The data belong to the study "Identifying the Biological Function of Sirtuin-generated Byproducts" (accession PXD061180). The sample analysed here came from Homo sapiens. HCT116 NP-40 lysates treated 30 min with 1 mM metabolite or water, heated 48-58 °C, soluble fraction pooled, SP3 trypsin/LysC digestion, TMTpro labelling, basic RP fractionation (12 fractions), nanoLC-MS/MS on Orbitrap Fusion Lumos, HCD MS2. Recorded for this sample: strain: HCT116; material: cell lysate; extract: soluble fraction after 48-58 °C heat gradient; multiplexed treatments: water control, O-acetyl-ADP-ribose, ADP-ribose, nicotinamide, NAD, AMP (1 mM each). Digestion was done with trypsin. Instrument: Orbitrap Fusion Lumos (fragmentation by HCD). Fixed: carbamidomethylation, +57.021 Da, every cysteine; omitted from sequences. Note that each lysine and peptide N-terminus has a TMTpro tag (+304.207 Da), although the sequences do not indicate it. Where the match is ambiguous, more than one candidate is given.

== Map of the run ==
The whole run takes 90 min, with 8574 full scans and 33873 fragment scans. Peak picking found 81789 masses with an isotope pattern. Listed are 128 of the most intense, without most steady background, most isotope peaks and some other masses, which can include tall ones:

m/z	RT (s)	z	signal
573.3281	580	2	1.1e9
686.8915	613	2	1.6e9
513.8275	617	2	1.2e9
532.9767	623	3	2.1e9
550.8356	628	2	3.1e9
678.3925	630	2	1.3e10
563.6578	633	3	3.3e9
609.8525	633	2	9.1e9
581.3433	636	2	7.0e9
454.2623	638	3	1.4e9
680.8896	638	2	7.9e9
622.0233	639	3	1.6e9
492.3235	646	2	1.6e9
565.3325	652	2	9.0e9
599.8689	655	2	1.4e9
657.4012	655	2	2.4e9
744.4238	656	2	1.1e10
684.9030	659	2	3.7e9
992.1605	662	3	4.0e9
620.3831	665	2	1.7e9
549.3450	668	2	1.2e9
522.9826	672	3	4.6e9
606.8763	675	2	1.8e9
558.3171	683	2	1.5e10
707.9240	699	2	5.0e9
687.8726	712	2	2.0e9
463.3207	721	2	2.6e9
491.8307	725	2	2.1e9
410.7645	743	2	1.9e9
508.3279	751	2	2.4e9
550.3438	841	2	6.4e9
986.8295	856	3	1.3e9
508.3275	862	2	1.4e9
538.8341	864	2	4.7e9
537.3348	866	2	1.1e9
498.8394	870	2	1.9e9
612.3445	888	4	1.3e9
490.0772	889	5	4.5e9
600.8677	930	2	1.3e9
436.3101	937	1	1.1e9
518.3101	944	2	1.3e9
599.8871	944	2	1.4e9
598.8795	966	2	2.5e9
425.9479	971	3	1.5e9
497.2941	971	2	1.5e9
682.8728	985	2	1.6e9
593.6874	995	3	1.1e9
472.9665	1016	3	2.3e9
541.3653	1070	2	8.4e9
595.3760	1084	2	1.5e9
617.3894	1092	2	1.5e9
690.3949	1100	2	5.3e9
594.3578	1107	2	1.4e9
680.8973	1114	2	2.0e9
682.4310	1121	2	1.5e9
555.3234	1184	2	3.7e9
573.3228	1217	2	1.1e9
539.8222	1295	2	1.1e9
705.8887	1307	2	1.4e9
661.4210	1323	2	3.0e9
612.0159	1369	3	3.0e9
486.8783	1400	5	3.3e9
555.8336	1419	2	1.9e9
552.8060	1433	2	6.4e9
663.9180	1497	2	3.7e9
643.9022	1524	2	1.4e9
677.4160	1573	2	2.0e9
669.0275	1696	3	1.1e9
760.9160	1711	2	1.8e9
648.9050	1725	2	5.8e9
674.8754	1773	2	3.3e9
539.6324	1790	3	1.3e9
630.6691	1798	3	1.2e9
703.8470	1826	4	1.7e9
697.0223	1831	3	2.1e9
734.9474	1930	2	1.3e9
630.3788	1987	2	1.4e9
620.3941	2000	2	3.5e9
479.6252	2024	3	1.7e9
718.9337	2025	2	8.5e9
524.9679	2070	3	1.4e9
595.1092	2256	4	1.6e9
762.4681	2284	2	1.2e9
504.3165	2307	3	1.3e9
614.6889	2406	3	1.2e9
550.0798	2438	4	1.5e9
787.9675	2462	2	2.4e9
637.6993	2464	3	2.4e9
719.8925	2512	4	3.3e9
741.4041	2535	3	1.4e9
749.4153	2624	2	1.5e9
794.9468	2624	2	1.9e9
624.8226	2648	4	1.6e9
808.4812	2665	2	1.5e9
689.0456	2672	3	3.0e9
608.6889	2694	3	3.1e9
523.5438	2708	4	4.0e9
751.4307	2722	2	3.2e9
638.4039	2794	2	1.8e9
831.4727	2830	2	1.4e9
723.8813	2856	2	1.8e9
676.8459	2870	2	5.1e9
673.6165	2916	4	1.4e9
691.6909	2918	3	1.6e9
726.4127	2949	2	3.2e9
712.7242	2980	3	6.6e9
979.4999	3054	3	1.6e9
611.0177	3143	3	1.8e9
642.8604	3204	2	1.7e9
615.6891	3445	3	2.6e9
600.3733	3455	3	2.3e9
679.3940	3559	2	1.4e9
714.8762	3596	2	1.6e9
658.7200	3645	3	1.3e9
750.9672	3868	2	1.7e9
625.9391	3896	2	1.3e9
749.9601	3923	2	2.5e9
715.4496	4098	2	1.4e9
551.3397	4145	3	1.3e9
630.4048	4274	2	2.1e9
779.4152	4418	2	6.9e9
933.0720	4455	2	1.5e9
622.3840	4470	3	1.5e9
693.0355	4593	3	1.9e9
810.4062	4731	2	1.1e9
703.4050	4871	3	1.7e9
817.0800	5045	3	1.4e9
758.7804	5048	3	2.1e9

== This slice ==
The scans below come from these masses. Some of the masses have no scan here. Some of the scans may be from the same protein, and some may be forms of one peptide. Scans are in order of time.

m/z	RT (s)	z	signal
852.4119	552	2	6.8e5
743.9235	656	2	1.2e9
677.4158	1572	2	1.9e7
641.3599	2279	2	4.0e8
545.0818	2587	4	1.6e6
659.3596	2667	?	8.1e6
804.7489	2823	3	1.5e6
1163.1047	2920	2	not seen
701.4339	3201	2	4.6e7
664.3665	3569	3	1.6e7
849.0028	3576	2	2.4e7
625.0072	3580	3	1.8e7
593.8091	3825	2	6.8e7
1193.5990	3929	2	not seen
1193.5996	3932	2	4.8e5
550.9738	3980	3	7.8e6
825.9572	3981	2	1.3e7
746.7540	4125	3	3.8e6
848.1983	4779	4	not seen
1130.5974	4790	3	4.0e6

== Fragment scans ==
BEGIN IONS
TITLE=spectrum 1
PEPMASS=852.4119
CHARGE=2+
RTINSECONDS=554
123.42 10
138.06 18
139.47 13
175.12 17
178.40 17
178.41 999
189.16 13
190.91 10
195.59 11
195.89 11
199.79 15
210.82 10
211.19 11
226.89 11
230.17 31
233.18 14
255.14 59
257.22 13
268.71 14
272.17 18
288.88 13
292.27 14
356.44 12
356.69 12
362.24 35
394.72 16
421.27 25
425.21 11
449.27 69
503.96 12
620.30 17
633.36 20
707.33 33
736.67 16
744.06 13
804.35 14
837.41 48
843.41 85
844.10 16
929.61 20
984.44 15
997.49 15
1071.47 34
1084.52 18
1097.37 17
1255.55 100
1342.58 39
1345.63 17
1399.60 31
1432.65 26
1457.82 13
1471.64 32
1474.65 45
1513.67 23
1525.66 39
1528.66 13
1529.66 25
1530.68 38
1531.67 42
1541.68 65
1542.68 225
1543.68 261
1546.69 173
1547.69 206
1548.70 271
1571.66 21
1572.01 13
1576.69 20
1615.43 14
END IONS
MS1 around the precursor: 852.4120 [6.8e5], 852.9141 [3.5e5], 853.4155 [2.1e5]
Best hit: GSPSSYNSSSSSPR
Est. probability: 99%
Source protein: Epsin-3 (EPN3, Q9H201)
Identified fragments: y1 = 175.12 | y2 = 272.17 | y6 = 620.30 | y7 = 707.33 | y9 = 984.44 | y10 = 1071.47 | y12 = 1255.55 | y13 = 1342.58 | b1 = 362.24 | b2 = 449.27 | b4 = 633.36 | b7 = 997.49 | b8 = 1084.52 | b11 = 1345.63 | b12 = 1432.65 | y2-NH3 = 255.14 | y8-NH3 = 804.35 | a2 = 421.27 | prec-H2O^2+ = 843.41

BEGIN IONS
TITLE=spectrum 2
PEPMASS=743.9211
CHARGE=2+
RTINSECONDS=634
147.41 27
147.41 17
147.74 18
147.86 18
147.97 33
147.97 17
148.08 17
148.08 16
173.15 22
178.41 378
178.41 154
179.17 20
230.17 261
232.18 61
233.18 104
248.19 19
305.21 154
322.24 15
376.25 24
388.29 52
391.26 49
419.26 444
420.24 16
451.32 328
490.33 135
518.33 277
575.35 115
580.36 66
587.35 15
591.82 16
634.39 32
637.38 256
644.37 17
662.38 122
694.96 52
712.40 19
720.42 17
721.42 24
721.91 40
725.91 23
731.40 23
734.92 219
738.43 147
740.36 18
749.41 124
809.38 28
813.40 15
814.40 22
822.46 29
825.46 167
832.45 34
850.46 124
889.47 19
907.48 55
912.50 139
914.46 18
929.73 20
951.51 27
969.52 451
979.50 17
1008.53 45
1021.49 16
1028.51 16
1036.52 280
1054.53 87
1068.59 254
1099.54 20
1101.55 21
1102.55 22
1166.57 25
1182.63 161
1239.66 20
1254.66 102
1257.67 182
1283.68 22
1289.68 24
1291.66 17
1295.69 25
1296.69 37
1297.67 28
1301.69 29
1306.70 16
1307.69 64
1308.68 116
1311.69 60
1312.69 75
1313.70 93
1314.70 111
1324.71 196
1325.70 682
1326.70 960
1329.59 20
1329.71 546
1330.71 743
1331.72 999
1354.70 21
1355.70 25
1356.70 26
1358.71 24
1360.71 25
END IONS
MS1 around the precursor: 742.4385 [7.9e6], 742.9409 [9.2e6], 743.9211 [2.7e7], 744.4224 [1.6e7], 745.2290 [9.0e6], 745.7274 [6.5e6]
Best hit: NVGSSTGEK
Est. probability: 99%
Source protein: NAD-dependent protein deacetylase sirtuin-1 (SIRT1, Q96EB6)
Identified fragments: y1 = 451.32 | y2 = 580.36 | y3 = 637.38 | y4 = 738.43 | y5 = 825.46 | y6 = 912.50 | y7 = 969.52 | y8 = 1068.59 | b1 = 419.26 | b2 = 518.33 | b3 = 575.35 | b4 = 662.38 | b5 = 749.41 | b6 = 850.46 | b7 = 907.48 | b8 = 1036.52 | y4-H2O = 720.42 | y7-H2O = 951.51 | b4-H2O = 644.37 | b5-H2O = 731.40 | b6-H2O = 832.45 | b7-H2O = 889.47 | a1 = 391.26 | a2 = 490.33 | a4 = 634.39 | a5 = 721.42 | a6 = 822.46 | a8 = 1008.53 | prec-H2O^2+ = 734.92 | tag ion = 305.21

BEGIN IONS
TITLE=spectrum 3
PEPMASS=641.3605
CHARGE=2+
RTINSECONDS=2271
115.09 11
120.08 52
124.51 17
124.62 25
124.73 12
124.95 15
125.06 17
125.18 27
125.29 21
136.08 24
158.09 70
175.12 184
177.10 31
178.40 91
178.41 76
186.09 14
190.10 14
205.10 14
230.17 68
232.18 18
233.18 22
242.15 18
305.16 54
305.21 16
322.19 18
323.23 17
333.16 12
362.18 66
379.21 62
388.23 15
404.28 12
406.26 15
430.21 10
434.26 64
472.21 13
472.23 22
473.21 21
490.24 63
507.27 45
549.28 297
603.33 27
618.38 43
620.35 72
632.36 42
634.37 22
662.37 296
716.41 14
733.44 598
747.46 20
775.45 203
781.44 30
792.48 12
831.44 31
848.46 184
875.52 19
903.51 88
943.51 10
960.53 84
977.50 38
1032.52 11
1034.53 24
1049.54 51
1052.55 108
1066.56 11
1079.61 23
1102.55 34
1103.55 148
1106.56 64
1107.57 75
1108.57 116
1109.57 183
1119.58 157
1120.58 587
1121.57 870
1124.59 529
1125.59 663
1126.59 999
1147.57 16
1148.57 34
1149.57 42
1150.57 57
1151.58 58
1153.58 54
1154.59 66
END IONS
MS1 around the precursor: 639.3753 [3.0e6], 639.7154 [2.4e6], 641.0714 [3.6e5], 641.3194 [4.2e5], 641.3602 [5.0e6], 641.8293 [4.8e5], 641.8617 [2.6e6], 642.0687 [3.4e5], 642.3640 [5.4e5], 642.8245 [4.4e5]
Best hit: EDIIQGFR
Est. probability: 99%
Source protein: X-ray repair cross-complementing protein 5 (XRCC5, P13010)
Identified fragments: y1 = 175.12 | y2 = 322.19 | y3 = 379.21 | y4 = 507.27 | y5 = 620.35 | y6 = 733.44 | y7 = 848.46 | b1 = 434.26 | b2 = 549.28 | b3 = 662.37 | b4 = 775.45 | b5 = 903.51 | b6 = 960.53 | y1-NH3 = 158.09 | y2-NH3 = 305.16 | y3-NH3 = 362.18 | y4-NH3 = 490.24 | y5-NH3 = 603.33 | y6-NH3 = 716.41 | y7-NH3 = 831.44 | b6-NH3 = 943.51 | a1 = 406.26 | a3 = 634.37 | a4 = 747.46 | a5 = 875.52 | prec-H2O^2+ = 632.36 | internal-QGF = 333.16 | imm. F = 120.08 | tag ion = 305.21

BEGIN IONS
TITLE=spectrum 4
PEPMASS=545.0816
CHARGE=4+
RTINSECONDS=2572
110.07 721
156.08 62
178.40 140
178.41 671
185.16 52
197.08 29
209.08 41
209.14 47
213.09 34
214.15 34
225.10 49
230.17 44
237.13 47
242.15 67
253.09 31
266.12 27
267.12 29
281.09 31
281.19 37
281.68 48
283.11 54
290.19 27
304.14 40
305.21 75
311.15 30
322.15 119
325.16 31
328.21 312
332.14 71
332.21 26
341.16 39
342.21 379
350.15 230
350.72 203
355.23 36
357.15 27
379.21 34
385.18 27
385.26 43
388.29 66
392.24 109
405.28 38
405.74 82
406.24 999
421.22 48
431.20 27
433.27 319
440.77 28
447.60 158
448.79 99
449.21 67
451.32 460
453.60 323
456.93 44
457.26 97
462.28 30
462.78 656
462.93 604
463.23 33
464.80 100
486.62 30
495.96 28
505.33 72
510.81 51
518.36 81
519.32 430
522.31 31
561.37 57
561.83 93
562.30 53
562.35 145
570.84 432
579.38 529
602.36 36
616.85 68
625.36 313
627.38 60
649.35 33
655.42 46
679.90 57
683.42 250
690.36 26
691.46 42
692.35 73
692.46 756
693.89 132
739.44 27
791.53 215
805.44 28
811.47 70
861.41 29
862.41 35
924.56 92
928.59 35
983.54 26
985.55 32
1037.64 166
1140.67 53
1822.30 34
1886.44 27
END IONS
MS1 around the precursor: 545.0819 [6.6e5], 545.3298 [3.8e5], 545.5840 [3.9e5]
Best hit: QLHQLLPN[+0.9840]HVLQK
Est. probability: 99%
Source protein: Poly(A) polymerase alpha (PAPOLA, P51003)
Identified fragments: y1 = 451.32 | y2 = 579.38 | y2^2+ = 290.19 | y3 = 692.46 | y4 = 791.53 | y5 = 928.59 | y5^2+ = 464.80 | y6^2+ = 522.31 | y7 = 1140.67 | y7^2+ = 570.84 | y8^2+ = 627.38 | b1 = 433.27 | b3 = 683.42 | b3^2+ = 342.21 | b4 = 811.47 | b4^2+ = 406.24 | b5 = 924.56 | b5^2+ = 462.78 | b6 = 1037.64 | b6^2+ = 519.32 | b8^2+ = 625.36 | b9^2+ = 693.89 | b9^3+ = 462.93 | b10^3+ = 495.96 | y2-H2O = 561.37 | y2-NH3 = 562.35 | y2-NH3^2+ = 281.68 | y10-NH3^2+ = 739.44 | b6-NH3^2+ = 510.81 | b8-NH3^2+ = 616.85 | a1 = 405.28 | a2 = 518.36 | a3 = 655.42 | internal-HV-CO = 209.14 | internal-PN[+0.9840] = 213.09 | internal-QL-CO = 214.15 | internal-N[+0.9840]H-CO = 225.10 | internal-HV = 237.13 | internal-QL = 242.15 | internal-N[+0.9840]H = 253.09 | internal-HQ = 266.12 | internal-PN[+0.9840]H = 350.15 | internal-QLL = 355.23 | internal-LHQ = 379.21 | internal-PN[+0.9840]HV = 449.21 | internal-LPN[+0.9840]H = 463.23 | internal-PN[+0.9840]HVL = 562.30 | internal-PN[+0.9840]HVLQ = 690.36 | imm. H = 110.07 | tag ion = 305.21

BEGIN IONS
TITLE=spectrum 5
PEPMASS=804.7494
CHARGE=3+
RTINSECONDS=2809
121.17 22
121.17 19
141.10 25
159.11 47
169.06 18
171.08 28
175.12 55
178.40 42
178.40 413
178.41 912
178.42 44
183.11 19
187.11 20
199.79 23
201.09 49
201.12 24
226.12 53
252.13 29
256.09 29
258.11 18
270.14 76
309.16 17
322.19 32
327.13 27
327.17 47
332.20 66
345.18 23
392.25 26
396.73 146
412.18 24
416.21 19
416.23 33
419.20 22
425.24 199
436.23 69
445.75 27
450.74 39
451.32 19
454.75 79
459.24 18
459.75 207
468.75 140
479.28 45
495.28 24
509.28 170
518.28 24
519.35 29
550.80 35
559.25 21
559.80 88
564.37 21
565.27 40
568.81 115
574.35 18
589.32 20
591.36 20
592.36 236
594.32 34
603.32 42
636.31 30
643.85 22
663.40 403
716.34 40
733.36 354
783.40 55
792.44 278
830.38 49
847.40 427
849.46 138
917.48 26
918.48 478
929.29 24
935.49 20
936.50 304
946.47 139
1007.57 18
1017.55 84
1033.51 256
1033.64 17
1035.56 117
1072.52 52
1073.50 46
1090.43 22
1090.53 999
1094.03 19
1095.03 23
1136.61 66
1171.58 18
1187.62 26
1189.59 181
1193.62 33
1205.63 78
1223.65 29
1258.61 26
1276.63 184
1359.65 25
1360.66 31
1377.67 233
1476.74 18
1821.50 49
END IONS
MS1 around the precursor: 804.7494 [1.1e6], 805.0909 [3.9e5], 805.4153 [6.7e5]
Best hit: SSLAEGSVTSVGSVNPAENFR
Est. probability: 99%
Source protein: X-ray repair cross-complementing protein 5 (XRCC5, P13010)
Identified fragments: y1 = 175.12 | y2 = 322.19 | y3 = 436.23 | y4 = 565.27 | y5 = 636.31 | y6 = 733.36 | y7 = 847.40 | y8 = 946.47 | y9 = 1033.51 | y10 = 1090.53 | y11 = 1189.59 | y12 = 1276.63 | y13 = 1377.67 | y14 = 1476.74 | b1 = 392.25 | b2 = 479.28 | b3 = 592.36 | b4 = 663.40 | b5 = 792.44 | b6 = 849.46 | b7 = 936.50 | b8 = 1035.56 | b9 = 1136.61 | b10 = 1223.65 | y3-NH3 = 419.20 | y6-NH3 = 716.34 | y7-NH3 = 830.38 | y10-H2O = 1072.52 | y10-NH3 = 1073.50 | y11-H2O = 1171.58 | y12-H2O = 1258.61 | y13-H2O = 1359.65 | y13-NH3 = 1360.66 | b3-H2O = 574.35 | b7-H2O = 918.48 | b8-H2O = 1017.55 | b10-H2O = 1205.63 | a3 = 564.37 | a8 = 1007.57 | internal-SV-CO = 159.11 | internal-SL-H2O = 183.11 | internal-SV = 187.11 | internal-AE = 201.09 | internal-SL = 201.12 | internal-AEG = 258.11 | internal-GSVT = 345.18 | internal-NPAE = 412.18 | internal-PAENF = 559.25

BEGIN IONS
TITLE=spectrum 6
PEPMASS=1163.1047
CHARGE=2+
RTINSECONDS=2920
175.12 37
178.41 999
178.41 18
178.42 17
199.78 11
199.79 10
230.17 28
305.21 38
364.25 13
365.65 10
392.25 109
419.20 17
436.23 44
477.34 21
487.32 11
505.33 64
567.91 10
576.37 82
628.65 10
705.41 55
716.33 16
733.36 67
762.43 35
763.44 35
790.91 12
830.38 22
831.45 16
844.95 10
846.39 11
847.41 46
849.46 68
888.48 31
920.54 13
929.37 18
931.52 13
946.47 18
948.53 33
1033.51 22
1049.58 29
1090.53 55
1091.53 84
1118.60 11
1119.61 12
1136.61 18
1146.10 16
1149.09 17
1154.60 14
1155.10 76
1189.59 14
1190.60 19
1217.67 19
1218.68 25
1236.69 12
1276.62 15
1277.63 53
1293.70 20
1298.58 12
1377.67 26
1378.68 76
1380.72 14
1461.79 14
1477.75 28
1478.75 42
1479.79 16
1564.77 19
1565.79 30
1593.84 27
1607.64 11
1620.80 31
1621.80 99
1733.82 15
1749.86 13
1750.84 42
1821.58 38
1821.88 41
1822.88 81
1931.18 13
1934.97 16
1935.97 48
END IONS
Against scan 5, this peptide measures about 87.03 Da lighter. Shared peaks include that scan's y6, y7, y8, y9, y10, y11, y12 and y13. Moved by the same mass: that scan's b3 to 505.33 (b2 here), b4 to 576.37 (b3 here), b5 to 705.41 (b4 here), b6 to 762.43 (b5 here), b7 to 849.46 (b6 here).
Best hit: SLAEGSVTSVGSVNPAENFR
Est. probability: 99%
Source protein: X-ray repair cross-complementing protein 5 (XRCC5, P13010)
Identified fragments: y1 = 175.12 | y3 = 436.23 | y6 = 733.36 | y7 = 847.41 | y8 = 946.47 | y9 = 1033.51 | y10 = 1090.53 | y11 = 1189.59 | y12 = 1276.62 | y13 = 1377.67 | y16 = 1620.80 | b1 = 392.25 | b2 = 505.33 | b3 = 576.37 | b4 = 705.41 | b5 = 762.43 | b6 = 849.46 | b7 = 948.53 | b8 = 1049.58 | b9 = 1136.61 | y3-NH3 = 419.20 | y6-NH3 = 716.33 | y7-NH3 = 830.38 | b2-H2O = 487.32 | b6-H2O = 831.45 | b9-H2O = 1118.60 | b10-H2O = 1217.67 | a1 = 364.25 | a2 = 477.34 | a7 = 920.54 | prec-NH3^2+ = 1154.60 | tag ion = 305.21 | b9-H2O 13C = 1119.61 | y11 13C = 1190.60 | b10-H2O 13C = 1218.68

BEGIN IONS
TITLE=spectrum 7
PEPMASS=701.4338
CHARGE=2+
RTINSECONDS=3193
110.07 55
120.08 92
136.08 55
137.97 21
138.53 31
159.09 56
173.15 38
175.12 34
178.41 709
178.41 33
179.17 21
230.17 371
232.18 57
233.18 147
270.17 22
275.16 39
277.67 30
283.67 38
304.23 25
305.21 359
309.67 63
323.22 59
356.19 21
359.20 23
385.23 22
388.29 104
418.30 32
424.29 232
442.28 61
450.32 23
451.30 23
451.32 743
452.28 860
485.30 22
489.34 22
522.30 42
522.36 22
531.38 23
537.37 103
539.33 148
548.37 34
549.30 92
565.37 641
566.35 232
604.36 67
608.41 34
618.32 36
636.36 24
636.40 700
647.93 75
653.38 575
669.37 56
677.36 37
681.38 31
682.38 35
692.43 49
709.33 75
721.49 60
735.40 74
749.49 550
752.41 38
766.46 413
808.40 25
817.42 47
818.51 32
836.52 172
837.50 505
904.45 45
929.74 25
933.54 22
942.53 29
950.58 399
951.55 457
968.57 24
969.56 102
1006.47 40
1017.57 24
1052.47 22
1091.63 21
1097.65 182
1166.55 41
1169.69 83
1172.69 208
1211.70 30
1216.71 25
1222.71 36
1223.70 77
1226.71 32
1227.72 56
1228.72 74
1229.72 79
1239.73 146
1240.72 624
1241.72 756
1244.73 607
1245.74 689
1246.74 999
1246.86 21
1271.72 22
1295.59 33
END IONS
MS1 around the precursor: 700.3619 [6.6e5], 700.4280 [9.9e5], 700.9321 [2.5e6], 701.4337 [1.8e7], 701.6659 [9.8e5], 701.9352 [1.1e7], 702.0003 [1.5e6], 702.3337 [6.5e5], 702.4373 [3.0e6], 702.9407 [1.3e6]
Best hit: FIALSDK
Est. probability: 99%
Source protein: NAD-dependent protein deacetylase sirtuin-1 (SIRT1, Q96EB6)
Identified fragments: y1 = 451.32 | y2 = 566.35 | y3 = 653.38 | y4 = 766.46 | y5 = 837.50 | y6 = 950.58 | b1 = 452.28 | b2 = 565.37 | b3 = 636.40 | b4 = 749.49 | b5 = 836.52 | b6 = 951.55 | b5-H2O = 818.51 | b6-H2O = 933.54 | a1 = 424.29 | a2 = 537.37 | a3 = 608.41 | a4 = 721.49 | prec-H2O^2+ = 692.43 | imm. F = 120.08 | tag ion = 305.21

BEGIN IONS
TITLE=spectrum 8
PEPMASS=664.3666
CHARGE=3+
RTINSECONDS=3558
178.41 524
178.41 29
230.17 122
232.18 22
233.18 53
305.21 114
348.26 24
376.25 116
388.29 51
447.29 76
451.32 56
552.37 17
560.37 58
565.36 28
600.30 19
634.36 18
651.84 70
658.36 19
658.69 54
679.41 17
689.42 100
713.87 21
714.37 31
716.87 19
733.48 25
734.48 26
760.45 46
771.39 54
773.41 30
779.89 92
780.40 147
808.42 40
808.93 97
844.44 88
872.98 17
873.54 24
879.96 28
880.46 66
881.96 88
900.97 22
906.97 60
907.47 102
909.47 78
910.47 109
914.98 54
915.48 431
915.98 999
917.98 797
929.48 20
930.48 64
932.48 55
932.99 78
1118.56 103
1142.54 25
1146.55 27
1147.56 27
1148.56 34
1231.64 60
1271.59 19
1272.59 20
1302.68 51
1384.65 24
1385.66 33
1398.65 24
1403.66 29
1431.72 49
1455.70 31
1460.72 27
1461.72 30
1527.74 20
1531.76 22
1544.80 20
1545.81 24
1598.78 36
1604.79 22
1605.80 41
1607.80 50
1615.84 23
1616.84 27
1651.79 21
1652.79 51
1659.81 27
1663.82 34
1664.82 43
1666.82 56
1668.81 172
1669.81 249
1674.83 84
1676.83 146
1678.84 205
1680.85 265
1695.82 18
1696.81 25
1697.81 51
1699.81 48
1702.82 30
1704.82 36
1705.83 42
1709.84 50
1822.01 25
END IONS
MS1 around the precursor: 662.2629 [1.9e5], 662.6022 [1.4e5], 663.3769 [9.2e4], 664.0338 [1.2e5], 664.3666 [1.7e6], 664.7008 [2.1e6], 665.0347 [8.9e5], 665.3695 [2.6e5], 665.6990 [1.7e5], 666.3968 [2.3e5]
Best hit: unidentified

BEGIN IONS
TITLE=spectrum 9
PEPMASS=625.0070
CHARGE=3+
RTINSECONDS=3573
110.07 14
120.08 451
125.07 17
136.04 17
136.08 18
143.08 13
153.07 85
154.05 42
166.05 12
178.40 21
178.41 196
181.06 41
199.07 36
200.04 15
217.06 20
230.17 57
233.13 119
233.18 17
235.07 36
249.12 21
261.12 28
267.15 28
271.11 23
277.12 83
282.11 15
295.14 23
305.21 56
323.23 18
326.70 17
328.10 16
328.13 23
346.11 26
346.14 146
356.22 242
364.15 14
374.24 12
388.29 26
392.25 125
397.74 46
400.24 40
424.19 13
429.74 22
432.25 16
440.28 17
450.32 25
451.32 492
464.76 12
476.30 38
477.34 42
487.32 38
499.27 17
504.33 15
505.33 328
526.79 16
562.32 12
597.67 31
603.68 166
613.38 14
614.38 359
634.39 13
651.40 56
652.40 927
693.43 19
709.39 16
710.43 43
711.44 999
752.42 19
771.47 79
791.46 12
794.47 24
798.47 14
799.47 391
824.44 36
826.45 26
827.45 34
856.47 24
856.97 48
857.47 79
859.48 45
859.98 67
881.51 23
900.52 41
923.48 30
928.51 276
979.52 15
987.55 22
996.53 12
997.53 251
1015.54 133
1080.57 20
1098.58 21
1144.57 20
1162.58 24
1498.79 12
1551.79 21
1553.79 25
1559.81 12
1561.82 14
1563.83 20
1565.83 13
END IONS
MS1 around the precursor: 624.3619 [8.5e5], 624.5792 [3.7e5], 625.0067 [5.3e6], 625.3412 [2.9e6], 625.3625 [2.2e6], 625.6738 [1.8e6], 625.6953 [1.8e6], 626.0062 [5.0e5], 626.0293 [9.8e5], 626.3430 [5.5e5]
Best hit: SIFFESM[+15.9949]PYK
Est. probability: 99%
Source protein: Serine hydroxymethyltransferase, mitochondrial (SHMT2, P34897) (or a close relative)
Identified fragments: y1 = 451.32 | y2 = 614.38 | y3 = 711.44 | y3^2+ = 356.22 | y4^2+ = 429.74 | b1 = 392.25 | b2 = 505.33 | b3 = 652.40 | b4 = 799.47 | b5 = 928.51 | b6 = 1015.54 | b7 = 1162.58 | y3-H2O = 693.43 | y4-CH4SO = 794.47 | y4-CH4SO^2+ = 397.74 | y5-CH4SO = 881.51 | b2-H2O = 487.32 | b3-H2O = 634.39 | b6-H2O = 997.53 | b7-CH4SO = 1098.58 | b7-H2O = 1144.57 | a2 = 477.34 | a4 = 771.47 | a5 = 900.52 | a6 = 987.55 | prec-CH4SO^3+ = 603.68 | internal-SM[+15.9949]-H2O = 217.06 | internal-PY-CO = 233.13 | internal-SM[+15.9949] = 235.07 | internal-FE-CO = 249.12 | internal-PY = 261.12 | internal-FF-CO = 267.15 | internal-FE = 277.12 | internal-FF = 295.14 | internal-FES-H2O = 346.14 | internal-FES = 364.15 | internal-FFE = 424.19 | imm. F = 120.08 | imm. Y = 136.08 | tag ion = 305.21

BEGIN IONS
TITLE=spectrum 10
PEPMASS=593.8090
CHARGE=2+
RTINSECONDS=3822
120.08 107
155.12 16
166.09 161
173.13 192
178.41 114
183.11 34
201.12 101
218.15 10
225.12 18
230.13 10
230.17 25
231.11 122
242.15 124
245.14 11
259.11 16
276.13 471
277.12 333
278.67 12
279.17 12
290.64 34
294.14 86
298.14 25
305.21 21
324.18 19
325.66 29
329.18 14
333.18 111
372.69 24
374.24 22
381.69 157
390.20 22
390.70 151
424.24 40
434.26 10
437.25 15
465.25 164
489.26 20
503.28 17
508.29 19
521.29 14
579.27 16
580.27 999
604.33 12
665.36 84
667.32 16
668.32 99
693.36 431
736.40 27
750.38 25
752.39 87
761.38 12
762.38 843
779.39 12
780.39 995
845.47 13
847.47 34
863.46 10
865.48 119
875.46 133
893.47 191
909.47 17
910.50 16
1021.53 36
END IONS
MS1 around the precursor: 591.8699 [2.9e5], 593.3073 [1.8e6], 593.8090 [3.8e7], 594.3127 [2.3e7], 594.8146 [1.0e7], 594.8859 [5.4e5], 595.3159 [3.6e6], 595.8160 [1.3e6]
Best hit: CDISLQF
Est. probability: 99%
Source protein: X-ray repair cross-complementing protein 5 (XRCC5, P13010)
Identified fragments: y1 = 166.09 | y2 = 294.14 | b1 = 465.25 | b2 = 580.27 | b3 = 693.36 | b4 = 780.39 | b5 = 893.47 | b6 = 1021.53 | y2-H2O = 276.13 | y2-NH3 = 277.12 | y3-NH3 = 390.20 | b4-H2O = 762.38 | b5-H2O = 875.46 | a1 = 437.25 | a3 = 665.36 | a4 = 752.39 | a5 = 865.48 | internal-IS-CO = 173.13 | internal-IS-H2O = 183.11 | internal-IS = 201.12 | internal-LQ = 242.15 | internal-SLQ = 329.18 | imm. F = 120.08 | tag ion = 305.21

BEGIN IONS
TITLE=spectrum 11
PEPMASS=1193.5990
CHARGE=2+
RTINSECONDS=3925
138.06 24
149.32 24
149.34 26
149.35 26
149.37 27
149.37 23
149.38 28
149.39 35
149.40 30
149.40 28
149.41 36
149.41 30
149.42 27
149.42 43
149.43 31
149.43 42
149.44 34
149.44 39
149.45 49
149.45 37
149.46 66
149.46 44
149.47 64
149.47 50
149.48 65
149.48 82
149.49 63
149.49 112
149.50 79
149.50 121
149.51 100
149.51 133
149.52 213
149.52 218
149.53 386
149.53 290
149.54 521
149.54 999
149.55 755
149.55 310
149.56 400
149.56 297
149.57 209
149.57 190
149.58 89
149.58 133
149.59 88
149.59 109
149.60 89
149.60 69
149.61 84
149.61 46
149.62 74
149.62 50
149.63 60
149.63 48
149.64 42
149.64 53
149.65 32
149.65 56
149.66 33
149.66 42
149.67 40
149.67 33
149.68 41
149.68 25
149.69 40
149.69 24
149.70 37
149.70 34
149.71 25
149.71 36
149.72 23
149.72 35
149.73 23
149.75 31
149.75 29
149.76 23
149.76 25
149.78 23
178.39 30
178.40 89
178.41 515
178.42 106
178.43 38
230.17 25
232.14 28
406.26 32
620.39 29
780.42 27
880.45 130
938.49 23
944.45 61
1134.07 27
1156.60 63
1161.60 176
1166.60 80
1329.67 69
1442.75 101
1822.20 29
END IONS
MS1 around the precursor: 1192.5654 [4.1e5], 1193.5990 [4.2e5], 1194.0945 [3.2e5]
Best hit: TTLCGTLDYLPPEM[+15.9949]IEGR
Est. probability: 90%
Source protein: Aurora kinase A (AURKA, O14965)
Identified fragments: y2 = 232.14 | y8 = 944.45 | b1 = 406.26 | b3 = 620.39 | b4 = 780.42 | b6 = 938.49 | b8 = 1166.60 | b9 = 1329.67 | b10 = 1442.75 | y8-CH4SO = 880.45 | y10-CH4SO = 1156.60 | prec-CH4SO^2+ = 1161.60

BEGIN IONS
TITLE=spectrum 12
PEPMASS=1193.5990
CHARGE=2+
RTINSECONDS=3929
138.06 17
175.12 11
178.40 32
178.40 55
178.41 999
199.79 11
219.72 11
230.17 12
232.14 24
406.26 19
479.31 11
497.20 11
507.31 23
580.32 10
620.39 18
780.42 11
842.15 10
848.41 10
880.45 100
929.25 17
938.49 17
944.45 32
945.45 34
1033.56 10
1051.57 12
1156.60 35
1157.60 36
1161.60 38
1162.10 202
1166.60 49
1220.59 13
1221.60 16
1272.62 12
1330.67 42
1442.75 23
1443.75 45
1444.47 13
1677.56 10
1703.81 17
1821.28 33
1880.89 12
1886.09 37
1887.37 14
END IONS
The same precursor as scan 11 and at about the same time. The peaks in common include scan 11's b1, b3, b4, b6, b8, b10, y2 and y8.
Best hit: TTLCGTLDYLPPEM[+15.9949]IEGR
Est. probability: 90%
Source protein: Aurora kinase A (AURKA, O14965)
Identified fragments: y1 = 175.12 | y2 = 232.14 | y8 = 944.45 | y10 = 1220.59 | b1 = 406.26 | b2 = 507.31 | b3 = 620.39 | b4 = 780.42 | b6 = 938.49 | b7 = 1051.57 | b8 = 1166.60 | b10 = 1442.75 | y8-CH4SO = 880.45 | y10-CH4SO = 1156.60 | b7-H2O = 1033.56 | a2 = 479.31 | prec-CH4SO^2+ = 1161.60 | y8 13C = 945.45 | y10-CH4SO 13C = 1157.60 | y10 13C = 1221.60

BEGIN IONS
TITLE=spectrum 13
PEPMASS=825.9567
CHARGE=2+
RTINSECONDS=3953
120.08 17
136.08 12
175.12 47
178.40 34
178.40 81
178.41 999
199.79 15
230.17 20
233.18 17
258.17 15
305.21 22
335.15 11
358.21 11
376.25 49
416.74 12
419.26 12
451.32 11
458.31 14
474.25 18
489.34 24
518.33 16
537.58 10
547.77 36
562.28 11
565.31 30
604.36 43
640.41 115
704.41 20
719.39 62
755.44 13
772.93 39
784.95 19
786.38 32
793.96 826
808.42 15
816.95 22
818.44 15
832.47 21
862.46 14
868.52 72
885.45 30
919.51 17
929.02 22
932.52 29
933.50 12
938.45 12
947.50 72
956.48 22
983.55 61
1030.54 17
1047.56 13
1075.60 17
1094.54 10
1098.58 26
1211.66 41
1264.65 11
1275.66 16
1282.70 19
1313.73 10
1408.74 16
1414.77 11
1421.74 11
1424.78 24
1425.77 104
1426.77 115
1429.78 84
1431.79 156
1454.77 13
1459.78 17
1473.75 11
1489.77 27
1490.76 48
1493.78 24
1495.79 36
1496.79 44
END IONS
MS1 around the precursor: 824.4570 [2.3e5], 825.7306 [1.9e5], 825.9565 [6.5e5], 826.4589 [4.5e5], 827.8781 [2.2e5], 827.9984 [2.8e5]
Best hit: ALDDLDM[+15.9949]VAIVR
Est. probability: 90%
Source protein: X-ray repair cross-complementing protein 5 (XRCC5, P13010)
Identified fragments: y1 = 175.12 | y4 = 458.31 | y6 = 704.41 | y8 = 932.52 | y9 = 1047.56 | y11 = 1275.66 | b1 = 376.25 | b2 = 489.34 | b3 = 604.36 | b4 = 719.39 | b5 = 832.47 | b6 = 947.50 | b7 = 1094.54 | b9 = 1264.65 | y6-CH4SO = 640.41 | y7-CH4SO = 755.44 | y8-CH4SO = 868.52 | y9-CH4SO = 983.55 | y10-CH4SO = 1098.58 | y11-CH4SO = 1211.66 | b7-CH4SO = 1030.54 | b10-CH4SO = 1313.73 | a6 = 919.51 | prec-CH4SO^2+ = 793.96 | prec-H2O^2+ = 816.95 | tag ion = 305.21

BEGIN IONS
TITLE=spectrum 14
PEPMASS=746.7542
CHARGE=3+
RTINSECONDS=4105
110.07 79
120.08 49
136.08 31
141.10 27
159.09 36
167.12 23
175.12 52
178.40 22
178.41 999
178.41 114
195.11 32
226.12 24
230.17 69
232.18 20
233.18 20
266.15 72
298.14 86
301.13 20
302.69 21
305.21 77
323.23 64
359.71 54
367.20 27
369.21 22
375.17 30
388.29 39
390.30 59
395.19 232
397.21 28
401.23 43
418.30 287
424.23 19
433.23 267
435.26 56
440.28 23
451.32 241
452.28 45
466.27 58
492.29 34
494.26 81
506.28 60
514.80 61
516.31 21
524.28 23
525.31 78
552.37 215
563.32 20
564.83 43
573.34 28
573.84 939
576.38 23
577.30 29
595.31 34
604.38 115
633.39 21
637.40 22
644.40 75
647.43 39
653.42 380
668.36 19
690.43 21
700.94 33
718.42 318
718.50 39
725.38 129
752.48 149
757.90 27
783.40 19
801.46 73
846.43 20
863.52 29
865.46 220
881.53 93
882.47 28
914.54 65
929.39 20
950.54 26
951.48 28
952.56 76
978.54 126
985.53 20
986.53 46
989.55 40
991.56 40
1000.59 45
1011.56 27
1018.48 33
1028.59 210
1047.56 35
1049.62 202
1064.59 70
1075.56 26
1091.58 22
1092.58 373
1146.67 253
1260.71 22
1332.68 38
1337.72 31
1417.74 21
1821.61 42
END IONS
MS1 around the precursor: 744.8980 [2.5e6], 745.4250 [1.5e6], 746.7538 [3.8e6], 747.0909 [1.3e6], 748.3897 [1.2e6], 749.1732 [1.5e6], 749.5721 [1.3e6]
Best hit: IWNM[+15.9949]LNPPAEVTTK
Est. probability: 99%
Source protein: X-ray repair cross-complementing protein 5 (XRCC5, P13010)
Identified fragments: y1 = 451.32 | y2 = 552.37 | y3 = 653.42 | y4 = 752.48 | y5 = 881.53 | y6 = 952.56 | y7 = 1049.62 | y7^2+ = 525.31 | y8 = 1146.67 | y8^2+ = 573.84 | y9 = 1260.71 | b1 = 418.30 | b2 = 604.38 | b3 = 718.42 | b4 = 865.46 | b5 = 978.54 | b6 = 1092.58 | y5-H2O = 863.52 | y7-H2O^2+ = 516.31 | y8-H2O^2+ = 564.83 | b4-CH4SO = 801.46 | b5-CH4SO = 914.54 | b6-CH4SO = 1028.59 | b6-NH3 = 1075.56 | a1 = 390.30 | a2 = 576.38 | a3 = 690.43 | a5 = 950.54 | a6 = 1064.59 | internal-PP-CO = 167.12 | internal-PP = 195.11 | internal-PPA = 266.15 | internal-PAE = 298.14 | internal-WN = 301.13 | internal-NM[+15.9949]L = 375.17 | internal-PPAE = 395.19 | internal-PAEV = 397.21 | internal-PPAEV = 494.26 | internal-PPAEVT = 595.31 | imm. W = 159.09 | tag ion = 305.21

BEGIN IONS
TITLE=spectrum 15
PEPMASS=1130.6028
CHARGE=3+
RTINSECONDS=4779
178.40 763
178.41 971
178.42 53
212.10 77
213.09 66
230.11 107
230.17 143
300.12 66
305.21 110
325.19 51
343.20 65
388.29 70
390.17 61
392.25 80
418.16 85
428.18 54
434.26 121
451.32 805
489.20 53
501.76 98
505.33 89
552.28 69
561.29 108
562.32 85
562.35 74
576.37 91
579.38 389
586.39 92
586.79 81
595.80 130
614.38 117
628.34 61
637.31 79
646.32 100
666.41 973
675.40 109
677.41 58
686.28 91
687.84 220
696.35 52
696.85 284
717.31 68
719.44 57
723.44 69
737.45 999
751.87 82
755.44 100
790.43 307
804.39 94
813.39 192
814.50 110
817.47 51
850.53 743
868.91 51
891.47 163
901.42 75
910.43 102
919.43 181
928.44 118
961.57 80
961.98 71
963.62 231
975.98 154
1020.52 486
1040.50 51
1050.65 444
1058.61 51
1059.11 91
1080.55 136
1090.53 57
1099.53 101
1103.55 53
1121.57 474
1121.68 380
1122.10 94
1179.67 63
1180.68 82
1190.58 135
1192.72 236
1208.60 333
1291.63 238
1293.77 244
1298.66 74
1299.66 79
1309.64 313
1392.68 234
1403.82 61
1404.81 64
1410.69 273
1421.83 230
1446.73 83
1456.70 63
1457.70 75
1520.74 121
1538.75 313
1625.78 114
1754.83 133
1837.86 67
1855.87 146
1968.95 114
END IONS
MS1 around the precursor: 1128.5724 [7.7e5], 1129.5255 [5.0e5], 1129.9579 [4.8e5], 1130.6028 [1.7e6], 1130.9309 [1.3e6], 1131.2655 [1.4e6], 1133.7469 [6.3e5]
Best hit: EQLDTETSTTQSETIQTAASLLASQK
Est. probability: 99%
Source protein: Poly(A) polymerase alpha (PAPOLA, P51003)
Identified fragments: y1 = 451.32 | y2 = 579.38 | y3 = 666.41 | y4 = 737.45 | y5 = 850.53 | y6 = 963.62 | y7 = 1050.65 | y8 = 1121.68 | y9 = 1192.72 | y10 = 1293.77 | y11 = 1421.83 | b1 = 434.26 | b2 = 562.32 | b3 = 675.40 | b4 = 790.43 | b5 = 891.47 | b6 = 1020.52 | b7 = 1121.57 | b8 = 1208.60 | b9 = 1309.64 | b10 = 1410.69 | b11 = 1538.75 | b12 = 1625.78 | b13 = 1754.83 | b14 = 1855.87 | b15 = 1968.95 | y2-NH3 = 562.35 | y4-H2O = 719.44 | y11-H2O = 1403.82 | y11-NH3 = 1404.81 | b7-H2O = 1103.55 | b8-H2O = 1190.58 | b9-H2O = 1291.63 | b10-H2O = 1392.68 | b11-H2O = 1520.74 | b14-H2O = 1837.86 | internal-TQ-H2O = 212.10 | internal-TQ = 230.11 | internal-TIQ-H2O = 325.19 | internal-TIQ = 343.20 | tag ion = 305.21

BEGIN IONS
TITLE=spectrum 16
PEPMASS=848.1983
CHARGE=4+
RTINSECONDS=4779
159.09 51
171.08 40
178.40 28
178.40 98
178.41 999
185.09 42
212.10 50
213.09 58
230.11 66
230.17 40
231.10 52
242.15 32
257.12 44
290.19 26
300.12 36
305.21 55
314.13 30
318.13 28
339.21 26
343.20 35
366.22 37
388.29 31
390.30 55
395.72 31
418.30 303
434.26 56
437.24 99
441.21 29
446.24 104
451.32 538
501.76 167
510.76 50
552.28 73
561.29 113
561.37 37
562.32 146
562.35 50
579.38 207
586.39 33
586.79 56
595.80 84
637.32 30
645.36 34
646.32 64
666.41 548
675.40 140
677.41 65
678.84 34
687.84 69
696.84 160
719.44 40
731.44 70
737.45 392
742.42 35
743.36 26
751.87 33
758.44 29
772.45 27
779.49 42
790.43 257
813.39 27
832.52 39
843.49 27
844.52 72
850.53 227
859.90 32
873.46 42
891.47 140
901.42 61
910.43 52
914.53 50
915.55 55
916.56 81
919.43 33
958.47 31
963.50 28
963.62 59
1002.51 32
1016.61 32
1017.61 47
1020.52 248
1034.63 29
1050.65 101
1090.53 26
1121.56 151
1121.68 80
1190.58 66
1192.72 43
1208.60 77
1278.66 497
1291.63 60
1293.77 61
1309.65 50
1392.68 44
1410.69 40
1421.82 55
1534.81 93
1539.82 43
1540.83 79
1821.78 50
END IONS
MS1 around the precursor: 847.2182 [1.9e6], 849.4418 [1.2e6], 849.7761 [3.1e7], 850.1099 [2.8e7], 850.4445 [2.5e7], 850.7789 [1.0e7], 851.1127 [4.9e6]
Same neutral mass as scan 15, at another charge and at about the same time. Shared peaks include scan 15's y4, y5, y6, y7, y8, y9, y10 and y11.
Best hit: EQLDTETSTTQSETIQTAASLLASQK
Est. probability: 99%
Source protein: Poly(A) polymerase alpha (PAPOLA, P51003)
Identified fragments: y1 = 451.32 | y2 = 579.38 | y2^2+ = 290.19 | y3 = 666.41 | y4 = 737.45 | y5 = 850.53 | y6 = 963.62 | y7 = 1050.65 | y8 = 1121.68 | y9 = 1192.72 | y10 = 1293.77 | y11 = 1421.82 | b1 = 434.26 | b2 = 562.32 | b3 = 675.40 | b4 = 790.43 | b5 = 891.47 | b6 = 1020.52 | b7 = 1121.56 | b8 = 1208.60 | b9 = 1309.65 | b10 = 1410.69 | y2-H2O = 561.37 | y2-NH3 = 562.35 | y4-H2O = 719.44 | y5-H2O = 832.52 | b5-H2O = 873.46 | b6-H2O = 1002.51 | b8-H2O = 1190.58 | b9-H2O = 1291.63 | b10-H2O = 1392.68 | internal-TQ-H2O = 212.10 | internal-TE-H2O = 213.09 | internal-TQ = 230.11 | internal-TE = 231.10 | internal-QL = 242.15 | internal-ETS-H2O = 300.12 | internal-ETS = 318.13 | internal-TIQ = 343.20 | tag ion = 305.21

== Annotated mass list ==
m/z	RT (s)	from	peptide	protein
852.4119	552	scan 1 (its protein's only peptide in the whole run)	GSPSSYNSSSSSPR	EPN3 (rests on one peptide)
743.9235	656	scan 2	NVGSSTGEK	SIRT1
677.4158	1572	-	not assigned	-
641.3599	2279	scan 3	EDIIQGFR	XRCC5
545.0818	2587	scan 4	QLHQLLPN[+0.9840]HVLQK	PAPOLA
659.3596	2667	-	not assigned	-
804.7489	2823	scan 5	SSLAEGSVTSVGSVNPAENFR	XRCC5
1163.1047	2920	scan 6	SLAEGSVTSVGSVNPAENFR	XRCC5
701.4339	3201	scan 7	FIALSDK	SIRT1
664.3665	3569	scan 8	not assigned	-
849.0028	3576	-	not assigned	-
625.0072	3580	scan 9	SIFFESM[+15.9949]PYK	SHMT2 (or a close relative)
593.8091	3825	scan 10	CDISLQF	XRCC5
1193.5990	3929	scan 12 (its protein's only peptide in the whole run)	TTLCGTLDYLPPEM[+15.9949]IEGR	AURKA (rests on one peptide)
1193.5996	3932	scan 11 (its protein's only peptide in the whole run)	TTLCGTLDYLPPEM[+15.9949]IEGR	AURKA (rests on one peptide)
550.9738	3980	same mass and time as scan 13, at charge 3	ALDDLDM[+15.9949]VAIVR	XRCC5
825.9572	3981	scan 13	ALDDLDM[+15.9949]VAIVR	XRCC5
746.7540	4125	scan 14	IWNM[+15.9949]LNPPAEVTTK	XRCC5
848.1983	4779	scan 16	EQLDTETSTTQSETIQTAASLLASQK	PAPOLA
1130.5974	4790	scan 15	EQLDTETSTTQSETIQTAASLLASQK	PAPOLA

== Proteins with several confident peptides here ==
- Scans 2 and 7: 2 peptides of NAD-dependent protein deacetylase sirtuin-1 (SIRT1, Q96EB6). These scans cover residues 329-335 and 602-610 of its 747 residues.
- Scans 3, 5, 6, 10, 13 and 14: 6 peptides of X-ray repair cross-complementing protein 5 (XRCC5, P13010). These scans cover residues 157-163, 308-315, 383-394, 512-525 and 579-599 of its 732 residues.
- Scans 4, 15 and 16: 2 peptides of Poly(A) polymerase alpha (PAPOLA, P51003). These scans cover residues 492-504 and 690-715 of its 745 residues.